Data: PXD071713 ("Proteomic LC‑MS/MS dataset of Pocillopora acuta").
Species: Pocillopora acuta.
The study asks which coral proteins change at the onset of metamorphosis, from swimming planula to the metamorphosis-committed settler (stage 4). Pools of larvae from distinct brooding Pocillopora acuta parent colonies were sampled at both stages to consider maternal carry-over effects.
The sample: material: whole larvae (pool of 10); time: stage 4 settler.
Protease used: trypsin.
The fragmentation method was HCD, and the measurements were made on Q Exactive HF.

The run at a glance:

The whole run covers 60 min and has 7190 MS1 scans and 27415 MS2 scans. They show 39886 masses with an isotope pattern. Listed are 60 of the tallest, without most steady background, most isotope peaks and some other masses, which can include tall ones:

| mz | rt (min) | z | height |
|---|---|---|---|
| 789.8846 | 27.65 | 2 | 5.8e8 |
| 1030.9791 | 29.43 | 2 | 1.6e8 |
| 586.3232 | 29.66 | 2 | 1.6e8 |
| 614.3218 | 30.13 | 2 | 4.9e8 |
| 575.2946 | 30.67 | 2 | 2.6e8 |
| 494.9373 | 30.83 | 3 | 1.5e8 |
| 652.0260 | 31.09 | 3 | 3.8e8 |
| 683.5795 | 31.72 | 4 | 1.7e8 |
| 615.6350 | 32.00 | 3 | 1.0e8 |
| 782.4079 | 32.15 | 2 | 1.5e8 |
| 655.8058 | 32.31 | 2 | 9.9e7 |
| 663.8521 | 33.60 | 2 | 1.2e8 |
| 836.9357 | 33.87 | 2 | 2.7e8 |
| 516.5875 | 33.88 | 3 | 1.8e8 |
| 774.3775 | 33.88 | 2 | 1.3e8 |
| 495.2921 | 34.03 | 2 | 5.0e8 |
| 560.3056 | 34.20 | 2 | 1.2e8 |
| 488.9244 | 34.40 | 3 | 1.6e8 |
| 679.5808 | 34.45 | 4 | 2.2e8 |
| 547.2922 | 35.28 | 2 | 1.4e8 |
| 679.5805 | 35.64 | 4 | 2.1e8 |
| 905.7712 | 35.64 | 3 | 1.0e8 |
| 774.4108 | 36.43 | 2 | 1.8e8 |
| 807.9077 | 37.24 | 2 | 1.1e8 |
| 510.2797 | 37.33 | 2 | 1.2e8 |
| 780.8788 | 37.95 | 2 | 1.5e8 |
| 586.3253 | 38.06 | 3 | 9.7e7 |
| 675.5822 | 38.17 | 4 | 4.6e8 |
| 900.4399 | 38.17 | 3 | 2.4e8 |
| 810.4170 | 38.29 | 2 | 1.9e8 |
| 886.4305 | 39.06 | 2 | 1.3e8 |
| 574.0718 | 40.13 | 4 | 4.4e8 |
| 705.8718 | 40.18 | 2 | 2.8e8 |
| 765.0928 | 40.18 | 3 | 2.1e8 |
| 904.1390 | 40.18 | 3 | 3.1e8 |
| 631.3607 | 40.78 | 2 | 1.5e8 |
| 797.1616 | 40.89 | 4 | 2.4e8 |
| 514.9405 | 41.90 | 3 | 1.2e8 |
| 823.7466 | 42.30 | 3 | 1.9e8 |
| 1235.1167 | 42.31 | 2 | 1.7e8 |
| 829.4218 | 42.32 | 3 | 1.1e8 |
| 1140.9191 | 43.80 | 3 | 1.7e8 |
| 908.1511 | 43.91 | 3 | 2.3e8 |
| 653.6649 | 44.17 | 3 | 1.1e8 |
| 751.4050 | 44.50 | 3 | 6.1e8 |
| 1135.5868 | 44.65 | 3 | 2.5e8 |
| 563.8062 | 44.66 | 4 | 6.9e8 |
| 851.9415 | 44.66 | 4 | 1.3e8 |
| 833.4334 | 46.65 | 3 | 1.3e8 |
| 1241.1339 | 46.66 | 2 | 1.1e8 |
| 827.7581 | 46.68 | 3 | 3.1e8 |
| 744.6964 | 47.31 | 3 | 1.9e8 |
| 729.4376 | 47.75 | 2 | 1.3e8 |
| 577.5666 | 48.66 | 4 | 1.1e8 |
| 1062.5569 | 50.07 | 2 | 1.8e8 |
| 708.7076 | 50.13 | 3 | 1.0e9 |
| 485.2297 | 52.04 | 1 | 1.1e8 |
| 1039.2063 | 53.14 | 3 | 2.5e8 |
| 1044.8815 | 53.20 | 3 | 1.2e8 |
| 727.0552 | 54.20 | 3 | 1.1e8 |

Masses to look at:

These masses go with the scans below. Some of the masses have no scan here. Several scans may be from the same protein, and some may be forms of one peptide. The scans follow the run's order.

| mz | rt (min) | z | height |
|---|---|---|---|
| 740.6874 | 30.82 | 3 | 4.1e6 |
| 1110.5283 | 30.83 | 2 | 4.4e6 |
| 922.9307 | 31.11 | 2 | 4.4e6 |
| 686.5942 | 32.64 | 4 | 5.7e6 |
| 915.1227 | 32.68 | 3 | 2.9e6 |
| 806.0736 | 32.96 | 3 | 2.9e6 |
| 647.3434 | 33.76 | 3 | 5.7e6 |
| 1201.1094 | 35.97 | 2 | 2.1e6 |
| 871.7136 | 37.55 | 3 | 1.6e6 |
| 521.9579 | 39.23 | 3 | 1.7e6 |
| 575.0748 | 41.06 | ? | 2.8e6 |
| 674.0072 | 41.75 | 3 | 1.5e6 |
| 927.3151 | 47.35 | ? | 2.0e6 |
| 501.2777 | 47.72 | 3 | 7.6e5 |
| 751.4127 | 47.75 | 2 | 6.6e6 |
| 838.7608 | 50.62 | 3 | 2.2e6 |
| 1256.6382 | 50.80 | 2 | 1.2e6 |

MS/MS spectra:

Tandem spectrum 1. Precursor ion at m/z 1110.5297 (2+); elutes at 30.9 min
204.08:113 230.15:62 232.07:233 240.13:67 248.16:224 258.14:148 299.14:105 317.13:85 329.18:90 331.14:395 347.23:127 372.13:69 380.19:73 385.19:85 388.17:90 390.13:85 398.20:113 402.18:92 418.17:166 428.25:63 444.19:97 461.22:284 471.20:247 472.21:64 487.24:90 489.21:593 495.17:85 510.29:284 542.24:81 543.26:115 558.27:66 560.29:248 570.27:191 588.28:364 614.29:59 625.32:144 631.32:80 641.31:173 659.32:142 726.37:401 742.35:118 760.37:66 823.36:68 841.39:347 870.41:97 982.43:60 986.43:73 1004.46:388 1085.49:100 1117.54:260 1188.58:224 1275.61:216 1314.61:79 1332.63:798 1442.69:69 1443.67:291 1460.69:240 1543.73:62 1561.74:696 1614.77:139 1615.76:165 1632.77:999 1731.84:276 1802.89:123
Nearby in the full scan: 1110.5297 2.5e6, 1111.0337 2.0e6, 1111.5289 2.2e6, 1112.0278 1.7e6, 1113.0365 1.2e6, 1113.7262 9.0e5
Peak labels:
* 248.16 = y2 +TK
* 347.23 = y3 +V
* 510.29 = y4 +Y
* 625.32 = y5 +D
* 726.37 = y6 +T
* 841.39 = y7 +D
* 1004.46 = y8 +Y
* 1117.54 = y9 +L
* 1188.58 = y10 +A
* 1275.61 = y11 +S
* 1332.63 = y12 +G
* 1460.69 = y13 +Q
* 1561.74 = y14 +T
* 1632.77 = y15 +A
* 1731.84 = y16 +V
* 1802.89 = y17 +A
* 258.14 = b3 +TGV
* 418.17 = b4 +C[+57.0215]
* 489.21 = b5 +A
* 588.28 = b6 +V
* 659.32 = b7 +A
* 760.37 = b8 +T
* 1442.69 = y13-18
* 1443.67 = y13-17
* 1543.73 = y14-18
* 1614.77 = y15-18
* 1615.76 = y15-17
* 240.13 = b3-18
* 471.20 = b5-18
* 570.27 = b6-18
* 641.31 = b7-18
* 742.35 = b8-18
* 870.41 = b9-18
* 230.15 = a3
* 461.22 = a5
* 560.29 = a6
* 631.32 = a7
* 232.07 = internal C[+57.0215]A
* 317.13 = internal GVC[+57.0215]
* 329.18 = internal GSAL
* 331.14 = internal VC[+57.0215]A
* 388.17 = internal GVC[+57.0215]A
* 402.18 = internal C[+57.0215]AVA
* 495.17 = internal YDTD
Leading candidate: TGVC[+57.0215]AVATQGSALYDTDYVTK (prob. 99%)

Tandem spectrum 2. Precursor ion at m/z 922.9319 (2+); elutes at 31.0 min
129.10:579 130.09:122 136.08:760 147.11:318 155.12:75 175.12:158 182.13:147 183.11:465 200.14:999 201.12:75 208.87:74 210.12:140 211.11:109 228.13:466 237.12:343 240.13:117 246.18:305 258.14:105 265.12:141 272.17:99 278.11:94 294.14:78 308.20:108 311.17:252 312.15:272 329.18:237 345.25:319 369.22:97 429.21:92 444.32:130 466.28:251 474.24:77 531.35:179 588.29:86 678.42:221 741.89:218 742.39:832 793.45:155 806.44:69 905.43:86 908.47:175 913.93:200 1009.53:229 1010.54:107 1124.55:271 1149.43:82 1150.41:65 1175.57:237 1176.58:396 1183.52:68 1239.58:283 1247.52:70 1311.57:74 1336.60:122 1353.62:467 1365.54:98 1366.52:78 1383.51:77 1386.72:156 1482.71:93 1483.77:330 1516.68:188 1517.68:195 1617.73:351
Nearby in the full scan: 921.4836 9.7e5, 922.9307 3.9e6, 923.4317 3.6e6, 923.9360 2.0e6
Peak labels:
* 147.11 = y1 +K
* 246.18 = y2 +V
* 345.25 = y3 +V
* 444.32 = y4 +V
* 531.35 = y5 +S
* 678.42 = y6 +F
* 793.45 = y7 +D
* 908.47 = y8 +D
* 1009.53 = y9 +T
* 1124.55 = y10 +D
* 1239.58 = y11 +D
* 1353.62 = y12 +N
* 1516.68 = y13 +Y
* 1617.73 = y14 +T
* 228.13 = b2 +QV
* 329.18 = b3 +T
* 129.10 = y1-18
* 130.09 = y1-17
* 1336.60 = y12-17
* 210.12 = b2-18
* 211.11 = b2-17
* 311.17 = b3-18
* 312.15 = b3-17
* 474.24 = b4-18
* 1149.43 = b10-18
* 1150.41 = b10-17
* 200.14 = a2
* 913.93 = p-18^2
* 183.11 = internal VT-18
* 201.12 = internal VT
* 237.12 = internal TY-28
* 265.12 = internal TY
* 278.11 = internal YN
* 136.08 = imm Y
* 1517.68 = y13 13C
Leading candidate: QVTYNDDTDDFSVVVK (prob. 99%)

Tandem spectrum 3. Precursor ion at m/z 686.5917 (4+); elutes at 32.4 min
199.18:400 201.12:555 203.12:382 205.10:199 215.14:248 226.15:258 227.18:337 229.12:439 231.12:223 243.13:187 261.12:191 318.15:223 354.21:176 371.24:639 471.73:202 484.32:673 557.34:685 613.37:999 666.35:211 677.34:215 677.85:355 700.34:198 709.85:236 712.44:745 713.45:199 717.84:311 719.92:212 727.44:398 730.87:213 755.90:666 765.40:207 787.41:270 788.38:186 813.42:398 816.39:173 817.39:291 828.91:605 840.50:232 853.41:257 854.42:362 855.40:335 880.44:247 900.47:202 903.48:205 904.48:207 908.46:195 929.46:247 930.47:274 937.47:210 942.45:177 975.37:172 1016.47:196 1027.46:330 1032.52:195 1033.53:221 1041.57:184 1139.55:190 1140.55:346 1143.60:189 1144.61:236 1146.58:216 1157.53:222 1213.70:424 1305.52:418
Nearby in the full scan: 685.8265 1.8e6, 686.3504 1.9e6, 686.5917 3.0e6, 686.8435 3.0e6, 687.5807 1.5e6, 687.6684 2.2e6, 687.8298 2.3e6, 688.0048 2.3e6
Peak labels:
* 371.24 = y3 +PVR
* 484.32 = y4 +L
* 613.37 = y5 +E
* 712.44 = y6 +V
* 840.50 = y7 +Q
* 1213.70 = y10 +PYL
* 719.92 = y12^2 +PK
* 1305.52 = b11
* 1016.47 = b17^2
* 354.21 = y3-17
Leading candidate: GSWC[+57.0215]ANKQEEDPKPYLQVELPVR (prob. 90%)

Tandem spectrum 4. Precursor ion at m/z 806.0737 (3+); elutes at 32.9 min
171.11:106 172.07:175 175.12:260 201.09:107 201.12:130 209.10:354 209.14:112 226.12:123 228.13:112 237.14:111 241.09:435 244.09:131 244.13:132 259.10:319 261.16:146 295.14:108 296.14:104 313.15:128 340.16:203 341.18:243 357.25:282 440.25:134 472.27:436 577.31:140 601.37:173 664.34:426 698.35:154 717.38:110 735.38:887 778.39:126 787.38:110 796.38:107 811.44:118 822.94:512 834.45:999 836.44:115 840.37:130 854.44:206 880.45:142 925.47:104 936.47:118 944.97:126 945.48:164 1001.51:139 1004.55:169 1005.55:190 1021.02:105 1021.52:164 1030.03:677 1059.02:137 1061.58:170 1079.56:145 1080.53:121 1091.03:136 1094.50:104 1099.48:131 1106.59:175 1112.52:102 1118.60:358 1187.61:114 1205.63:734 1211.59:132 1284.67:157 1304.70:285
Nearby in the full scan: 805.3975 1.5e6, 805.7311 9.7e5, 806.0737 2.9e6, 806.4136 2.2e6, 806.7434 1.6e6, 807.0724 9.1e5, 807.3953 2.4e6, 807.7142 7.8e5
Peak labels:
* 175.12 = y1 +R
* 577.31 = y4 +SW[+15.9949]L
* 664.34 = y5 +S
* 735.38 = y6 +A
* 834.45 = y7 +V
* 1004.55 = y9 +GI
* 1061.58 = y10 +G
* 1118.60 = y11 +G
* 1205.63 = y12 +S
* 1304.70 = y13 +V
* 822.94 = y16^2 +PDK
* 880.45 = y17^2 +D
* 944.97 = y18^2 +E
* 1001.51 = y19^2 +I
* 1030.03 = y20^2 +G
* 1079.56 = y21^2 +V
* 172.07 = b2 +GN
* 259.10 = b3 +S
* 1112.52 = b11
* 1211.59 = b12 +V
* 472.27 = y3-18
* 1187.61 = y12-18
* 1021.02 = y20-18^2
* 1021.52 = y20-17^2
* 241.09 = b3-18
* 340.16 = b4-18
* 1094.50 = b11-18
* 171.11 = internal GI
* 228.13 = internal GGI
* 244.13 = internal DK
* 341.18 = internal PDK
* 440.25 = internal PDKV
* 945.48 = y18^2 13C
* 1005.55 = y9 13C
Leading candidate: GNSVGIEDPDKVSGGGIVASSW[+15.9949]LR (prob. 70%); something unlisted (prob. 30%)

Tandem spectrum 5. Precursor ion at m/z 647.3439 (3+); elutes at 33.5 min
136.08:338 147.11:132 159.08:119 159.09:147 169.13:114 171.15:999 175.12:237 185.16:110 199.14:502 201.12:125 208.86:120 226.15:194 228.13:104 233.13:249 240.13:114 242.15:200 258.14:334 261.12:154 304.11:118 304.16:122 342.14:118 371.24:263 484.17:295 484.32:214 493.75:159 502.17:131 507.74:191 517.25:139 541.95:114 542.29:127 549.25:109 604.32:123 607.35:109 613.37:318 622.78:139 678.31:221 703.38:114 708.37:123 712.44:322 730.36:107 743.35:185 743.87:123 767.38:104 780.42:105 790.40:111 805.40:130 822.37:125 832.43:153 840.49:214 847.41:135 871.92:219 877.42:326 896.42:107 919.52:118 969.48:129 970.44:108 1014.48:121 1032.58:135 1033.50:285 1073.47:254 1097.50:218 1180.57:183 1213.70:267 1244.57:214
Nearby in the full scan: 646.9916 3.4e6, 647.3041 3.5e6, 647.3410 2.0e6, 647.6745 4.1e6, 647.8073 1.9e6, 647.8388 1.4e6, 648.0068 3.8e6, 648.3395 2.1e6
Relative to scan 3, the neutral mass is about 803.33 Da lighter. Shared peaks include that scan's y3, y4, y5, y6, y7 and y10.
Peak labels:
* 175.12 = y1 +R
* 371.24 = y3 +PV
* 484.32 = y4 +L
* 613.37 = y5 +E
* 712.44 = y6 +V
* 840.49 = y7 +Q
* 1213.70 = y10 +PYL
* 607.35 = y10^2
* 502.17 = b4
* 484.17 = b4-18
* 136.08 = imm Y
Leading candidate: QEEDPKPYLQVELPVR (prob. 99%)

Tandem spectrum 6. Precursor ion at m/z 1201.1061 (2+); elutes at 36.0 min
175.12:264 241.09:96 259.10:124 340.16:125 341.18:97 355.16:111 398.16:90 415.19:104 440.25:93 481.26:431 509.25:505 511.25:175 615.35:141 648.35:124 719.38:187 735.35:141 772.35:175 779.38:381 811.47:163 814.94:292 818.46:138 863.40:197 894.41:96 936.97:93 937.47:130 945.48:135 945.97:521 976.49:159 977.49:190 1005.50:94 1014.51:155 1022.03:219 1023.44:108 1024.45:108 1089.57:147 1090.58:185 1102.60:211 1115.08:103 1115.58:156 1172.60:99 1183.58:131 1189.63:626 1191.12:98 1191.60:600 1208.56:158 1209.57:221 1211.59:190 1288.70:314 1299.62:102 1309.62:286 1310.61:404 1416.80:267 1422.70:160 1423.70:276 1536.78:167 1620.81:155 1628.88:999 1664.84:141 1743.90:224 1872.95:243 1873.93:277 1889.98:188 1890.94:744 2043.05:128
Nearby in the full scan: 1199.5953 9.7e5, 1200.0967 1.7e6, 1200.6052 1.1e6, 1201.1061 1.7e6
Peak labels:
* 175.12 = y1 +R
* 648.35 = y5
* 719.38 = y6 +A
* 818.46 = y7 +V
* 1102.60 = y11
* 1189.63 = y12 +S
* 1288.70 = y13 +V
* 1416.80 = y14 +K
* 1628.88 = y16 +PD
* 814.94 = y16^2
* 1743.90 = y17 +D
* 1872.95 = y18 +E
* 936.97 = y18^2
* 2043.05 = y20 +GI
* 1022.03 = y20^2
* 1115.08 = y22^2 +SV
* 259.10 = b3 +GNS
* 415.19 = b5 +VG
* 772.35 = b8 +IED
* 1211.59 = b12
* 735.35 = b16^2
* 1172.60 = y12-17
* 241.09 = b3-18
* 340.16 = b4-18
* 398.16 = b5-17
* 511.25 = b6-17
* 1191.60 = p-18^2
* 341.18 = internal PDK
* 440.25 = internal PDKV
* 937.47 = y18^2 13C
* 1115.58 = y22^2 13C
Leading candidate: GNSVGIEDPDKVSGGGIVASSWLR at M+1 (prob. 99%)

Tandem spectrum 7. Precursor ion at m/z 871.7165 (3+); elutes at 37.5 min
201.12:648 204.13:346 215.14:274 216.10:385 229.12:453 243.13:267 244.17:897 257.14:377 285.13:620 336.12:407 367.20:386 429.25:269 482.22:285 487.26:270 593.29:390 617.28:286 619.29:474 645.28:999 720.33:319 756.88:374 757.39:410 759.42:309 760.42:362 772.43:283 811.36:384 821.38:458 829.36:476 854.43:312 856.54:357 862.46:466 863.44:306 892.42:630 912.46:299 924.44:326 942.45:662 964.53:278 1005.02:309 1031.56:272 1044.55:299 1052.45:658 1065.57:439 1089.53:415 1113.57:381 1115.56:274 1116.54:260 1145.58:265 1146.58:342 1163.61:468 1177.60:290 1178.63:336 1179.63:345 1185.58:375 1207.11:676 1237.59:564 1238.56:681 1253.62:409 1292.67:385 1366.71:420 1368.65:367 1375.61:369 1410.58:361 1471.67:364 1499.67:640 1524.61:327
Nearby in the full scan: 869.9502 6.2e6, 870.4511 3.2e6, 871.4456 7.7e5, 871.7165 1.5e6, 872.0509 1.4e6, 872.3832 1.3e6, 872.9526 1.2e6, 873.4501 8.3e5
Peak labels:
* 204.13 = y2 +GK
* 367.20 = y3 +Y
* 482.22 = y4 +D
* 619.29 = y5 +H
* 720.33 = y6 +T
* 821.38 = y7 +T
* 892.42 = y8 +A
* 1052.45 = y9 +C[+57.0215]
* 1410.58 = y12 +GDW
* 1524.61 = y13 +N
* 1238.56 = y21^2
* 285.13 = b2 +HF
* 645.28 = b5 +SC[+57.0215]L
* 829.36 = b7 +PS
* 942.45 = b8 +L
* 1089.53 = b9 +F
* 1375.61 = b12 +NGD
* 811.36 = b7-18
* 924.44 = b8-18
* 593.29 = b10-18^2
* 257.14 = a2
* 617.28 = a5
* 336.12 = internal DYG
Leading candidate: HFSC[+57.0215]LPSLFNGDWC[+57.0215]ATTHDYGK (prob. 99%)

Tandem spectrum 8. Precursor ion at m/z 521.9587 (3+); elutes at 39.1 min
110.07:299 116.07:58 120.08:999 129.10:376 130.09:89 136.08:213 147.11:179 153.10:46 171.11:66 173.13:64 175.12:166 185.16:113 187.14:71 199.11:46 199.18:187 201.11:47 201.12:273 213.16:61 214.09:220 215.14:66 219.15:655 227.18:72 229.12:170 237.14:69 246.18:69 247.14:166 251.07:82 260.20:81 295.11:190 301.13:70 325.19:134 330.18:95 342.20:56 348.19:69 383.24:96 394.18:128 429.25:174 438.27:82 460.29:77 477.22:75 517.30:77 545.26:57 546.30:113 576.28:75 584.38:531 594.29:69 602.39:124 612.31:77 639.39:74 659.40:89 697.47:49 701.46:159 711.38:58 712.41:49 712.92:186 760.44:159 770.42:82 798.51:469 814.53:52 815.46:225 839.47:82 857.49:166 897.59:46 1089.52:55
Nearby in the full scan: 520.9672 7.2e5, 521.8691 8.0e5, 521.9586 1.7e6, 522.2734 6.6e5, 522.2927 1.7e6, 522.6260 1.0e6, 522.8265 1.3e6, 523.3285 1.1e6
Peak labels:
* 147.11 = y1 +K
* 246.18 = y2 +V
* 383.24 = y3 +H
* 546.30 = y4 +Y
* 760.44 = y6 +TI
* 857.49 = y7 +P
* 429.25 = y7^2
* 295.11 = b2 +FM[+15.9949]
* 394.18 = b3 +V
* 594.29 = b5 +LS
* 129.10 = y1-18
* 130.09 = y1-17
* 839.47 = y7-18
* 330.18 = b3-64
* 576.28 = b5-18
* 612.31 = internal PTIYH
* 711.38 = internal PTIYHV
* 110.07 = imm H
* 120.08 = imm F
* 136.08 = imm Y
Leading candidate: FM[+15.9949]VLSLPTIYHVK (prob. 99%)

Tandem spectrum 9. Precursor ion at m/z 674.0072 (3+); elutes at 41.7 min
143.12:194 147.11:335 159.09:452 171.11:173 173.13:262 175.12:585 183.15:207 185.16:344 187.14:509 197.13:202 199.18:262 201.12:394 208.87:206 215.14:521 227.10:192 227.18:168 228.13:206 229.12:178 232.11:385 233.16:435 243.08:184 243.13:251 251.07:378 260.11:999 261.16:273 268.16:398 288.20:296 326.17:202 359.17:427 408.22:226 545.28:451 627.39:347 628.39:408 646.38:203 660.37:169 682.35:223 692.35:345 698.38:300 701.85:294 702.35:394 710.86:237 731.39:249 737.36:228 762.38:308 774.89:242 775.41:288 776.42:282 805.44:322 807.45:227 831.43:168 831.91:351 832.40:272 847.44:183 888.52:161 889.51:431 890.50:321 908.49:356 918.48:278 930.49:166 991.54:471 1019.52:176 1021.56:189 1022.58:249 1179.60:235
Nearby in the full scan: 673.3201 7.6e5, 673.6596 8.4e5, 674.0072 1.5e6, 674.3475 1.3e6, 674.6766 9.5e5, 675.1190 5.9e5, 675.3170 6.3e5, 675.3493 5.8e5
Peak labels:
* 147.11 = y1 +K
* 261.16 = y2 +N
* 408.22 = y3 +F
* 545.28 = y4 +H
* 692.35 = y5 +F
* 805.44 = y6 +L
* 991.54 = y8 +SV
* 1179.60 = y10 +GM
* 682.35 = y12^2 +PS
* 710.86 = y13^2 +G
* 774.89 = y15^2 +GA
* 831.43 = y16^2 +I
* 260.11 = b2 +VC[+57.0215]
* 359.17 = b3 +V
* 701.85 = y13-18^2
* 702.35 = y13-17^2
* 232.11 = a2
Leading candidate: VC[+57.0215]VIGAGPSGMSVLFHFNK (prob. 99%)

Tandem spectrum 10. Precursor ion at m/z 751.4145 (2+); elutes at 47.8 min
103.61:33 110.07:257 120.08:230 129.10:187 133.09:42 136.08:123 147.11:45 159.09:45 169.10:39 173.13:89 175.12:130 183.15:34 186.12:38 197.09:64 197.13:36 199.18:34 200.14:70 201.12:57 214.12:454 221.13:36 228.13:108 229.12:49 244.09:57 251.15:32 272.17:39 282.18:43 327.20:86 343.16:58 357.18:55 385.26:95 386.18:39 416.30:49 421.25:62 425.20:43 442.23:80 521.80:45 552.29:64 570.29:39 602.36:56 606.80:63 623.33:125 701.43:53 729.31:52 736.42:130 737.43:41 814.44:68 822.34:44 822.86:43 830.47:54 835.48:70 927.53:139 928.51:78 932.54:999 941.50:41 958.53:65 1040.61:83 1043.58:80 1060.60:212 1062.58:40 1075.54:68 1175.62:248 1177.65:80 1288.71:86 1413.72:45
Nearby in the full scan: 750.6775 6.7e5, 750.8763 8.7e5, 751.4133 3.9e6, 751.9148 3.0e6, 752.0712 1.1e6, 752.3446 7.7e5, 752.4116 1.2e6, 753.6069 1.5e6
Peak labels:
* 175.12 = y1 +R
* 421.25 = y3 +FV
* 552.29 = y4 +M
* 623.33 = y5 +A
* 736.42 = y6 +L
* 835.48 = y7 +V
* 932.54 = y8 +P
* 1060.60 = y9 +Q
* 1175.62 = y10 +D
* 1288.71 = y11 +L
* 214.12 = b2 +VN
* 327.20 = b3 +L
* 442.23 = b4 +D
* 570.29 = b5 +Q
* 1043.58 = y9-17
* 197.09 = b2-17
* 425.20 = b4-17
* 186.12 = a2
* 197.13 = internal PV
* 200.14 = internal NL-28
* 201.12 = internal LD-28
* 228.13 = internal NL
* 229.12 = internal LD
* 244.09 = internal DQ
* 343.16 = internal NLD
* 357.18 = internal LDQ
* 120.08 = imm F
Leading candidate: VNLDQPVLAMFVR (prob. 99%)
Likely also present: KSDEAVNLAFHILNTVDIPR (3+, m/z 751.41): y2 272.17, y3 385.26, y7 814.44, y8 927.53, y9 1040.61, b10 1075.54

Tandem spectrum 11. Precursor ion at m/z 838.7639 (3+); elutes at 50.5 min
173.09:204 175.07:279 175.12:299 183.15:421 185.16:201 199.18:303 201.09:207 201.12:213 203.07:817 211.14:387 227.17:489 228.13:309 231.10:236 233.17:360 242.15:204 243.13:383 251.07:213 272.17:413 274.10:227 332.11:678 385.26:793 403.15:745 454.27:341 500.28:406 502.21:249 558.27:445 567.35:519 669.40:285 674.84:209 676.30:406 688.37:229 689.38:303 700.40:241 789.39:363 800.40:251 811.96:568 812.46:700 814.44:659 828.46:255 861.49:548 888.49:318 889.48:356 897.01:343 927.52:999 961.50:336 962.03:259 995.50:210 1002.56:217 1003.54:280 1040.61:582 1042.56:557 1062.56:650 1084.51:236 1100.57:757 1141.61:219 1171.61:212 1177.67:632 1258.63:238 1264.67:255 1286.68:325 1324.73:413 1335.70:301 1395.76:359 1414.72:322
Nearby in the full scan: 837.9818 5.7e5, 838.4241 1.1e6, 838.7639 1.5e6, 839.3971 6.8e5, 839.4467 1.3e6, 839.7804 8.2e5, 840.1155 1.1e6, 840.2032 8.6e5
Peak labels:
* 175.12 = y1 +R
* 676.30 = y6
* 789.39 = y7 +I
* 1100.57 = y10 +PTI
* 1171.61 = y11 +A
* 1258.63 = y12 +S
* 173.09 = b2 +TA
Leading candidate: TAEFSPYVVFISAPTIIGNDNTR at M+2 (prob. 90%)

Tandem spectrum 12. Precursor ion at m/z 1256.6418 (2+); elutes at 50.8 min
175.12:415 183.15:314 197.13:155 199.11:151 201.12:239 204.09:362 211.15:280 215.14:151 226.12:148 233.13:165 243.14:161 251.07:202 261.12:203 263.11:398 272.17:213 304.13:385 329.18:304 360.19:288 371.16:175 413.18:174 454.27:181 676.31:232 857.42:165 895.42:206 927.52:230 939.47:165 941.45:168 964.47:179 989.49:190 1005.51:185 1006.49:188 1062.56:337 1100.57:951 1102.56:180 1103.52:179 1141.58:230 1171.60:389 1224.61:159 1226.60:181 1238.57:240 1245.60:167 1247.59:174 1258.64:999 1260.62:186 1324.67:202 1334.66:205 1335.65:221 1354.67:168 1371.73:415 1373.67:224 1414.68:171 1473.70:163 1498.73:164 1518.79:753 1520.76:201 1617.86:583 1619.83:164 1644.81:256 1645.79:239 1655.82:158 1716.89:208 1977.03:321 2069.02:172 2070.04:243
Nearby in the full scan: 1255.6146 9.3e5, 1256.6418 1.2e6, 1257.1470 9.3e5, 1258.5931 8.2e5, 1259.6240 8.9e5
Peak labels:
* 175.12 = y1 +R
* 676.31 = y6
* 1100.57 = y10
* 1171.60 = y11 +A
* 1258.64 = y12 +S
* 1371.73 = y13 +I
* 1518.79 = y14 +F
* 1617.86 = y15 +V
* 1977.03 = y18 +PYV
* 895.42 = b8
* 360.19 = internal PYV
Leading candidate: TAEFSPYVVFISAPTIIGNDNTR (prob. 90%)

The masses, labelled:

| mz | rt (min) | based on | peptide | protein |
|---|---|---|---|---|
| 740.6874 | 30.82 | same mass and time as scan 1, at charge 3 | TGVC[+57.0215]AVATQGSALYDTDYVTK | F5/8 type C domain-containing protein (A0A3M6U591) |
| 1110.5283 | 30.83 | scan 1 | TGVC[+57.0215]AVATQGSALYDTDYVTK | F5/8 type C domain-containing protein (A0A3M6U591) |
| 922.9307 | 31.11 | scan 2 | QVTYNDDTDDFSVVVK | Flavin-containing monooxygenase (A0A3M6TWN2) |
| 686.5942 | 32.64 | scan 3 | GSWC[+57.0215]ANKQEEDPKPYLQVELPVR | F5/8 type C domain-containing protein (A0A3M6U591) |
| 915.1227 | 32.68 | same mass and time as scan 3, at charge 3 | GSWC[+57.0215]ANKQEEDPKPYLQVELPVR | F5/8 type C domain-containing protein (A0A3M6U591) |
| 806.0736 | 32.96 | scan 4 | GNSVGIEDPDKVSGGGIVASSW[+15.9949]LR (uncertain) | F5/8 type C domain-containing protein (A0A3M6U591), if the peptide is right |
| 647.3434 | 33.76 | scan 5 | QEEDPKPYLQVELPVR | F5/8 type C domain-containing protein (A0A3M6U591) |
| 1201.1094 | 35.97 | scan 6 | GNSVGIEDPDKVSGGGIVASSWLR at M+1 | F5/8 type C domain-containing protein (A0A3M6U591) |
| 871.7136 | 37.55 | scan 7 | HFSC[+57.0215]LPSLFNGDWC[+57.0215]ATTHDYGK | F5/8 type C domain-containing protein (A0A3M6U591) |
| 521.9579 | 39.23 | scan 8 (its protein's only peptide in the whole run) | FM[+15.9949]VLSLPTIYHVK | Thioredoxin domain-containing protein (A0A3M6TIE0) (rests on one peptide) |
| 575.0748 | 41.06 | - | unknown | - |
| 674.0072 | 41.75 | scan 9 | VC[+57.0215]VIGAGPSGMSVLFHFNK | Flavin-containing monooxygenase (A0A3M6TWN2) |
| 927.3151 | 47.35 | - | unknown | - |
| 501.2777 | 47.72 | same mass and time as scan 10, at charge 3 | VNLDQPVLAMFVR | F5/8 type C domain-containing protein (A0A3M6U591) |
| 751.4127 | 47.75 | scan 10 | VNLDQPVLAMFVR | F5/8 type C domain-containing protein (A0A3M6U591) |
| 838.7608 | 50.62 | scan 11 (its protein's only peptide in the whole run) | TAEFSPYVVFISAPTIIGNDNTR at M+2 | Peripheral plasma membrane protein CASK (A0AAU9XGE6) (rests on one peptide) |
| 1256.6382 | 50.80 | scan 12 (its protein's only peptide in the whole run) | TAEFSPYVVFISAPTIIGNDNTR | Peripheral plasma membrane protein CASK (A0AAU9XGE6) (rests on one peptide) |

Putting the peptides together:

- Scans 1, 3, 5, 6, 7 and 10: 6 peptides of F5/8 type C domain-containing protein (pdam_00001591, A0A3M6U591, Pocillopora damicornis). These scans cover residues 112-135, 152-195, 231-243 and 287-308 of its 322 residues. Scan 4 may belong here too.
- Scans 2 and 9: 2 peptides of Flavin-containing monooxygenase (pdam_00015599, A0A3M6TWN2, Pocillopora damicornis). These scans cover residues 128-146 and 251-266 of its 641 residues.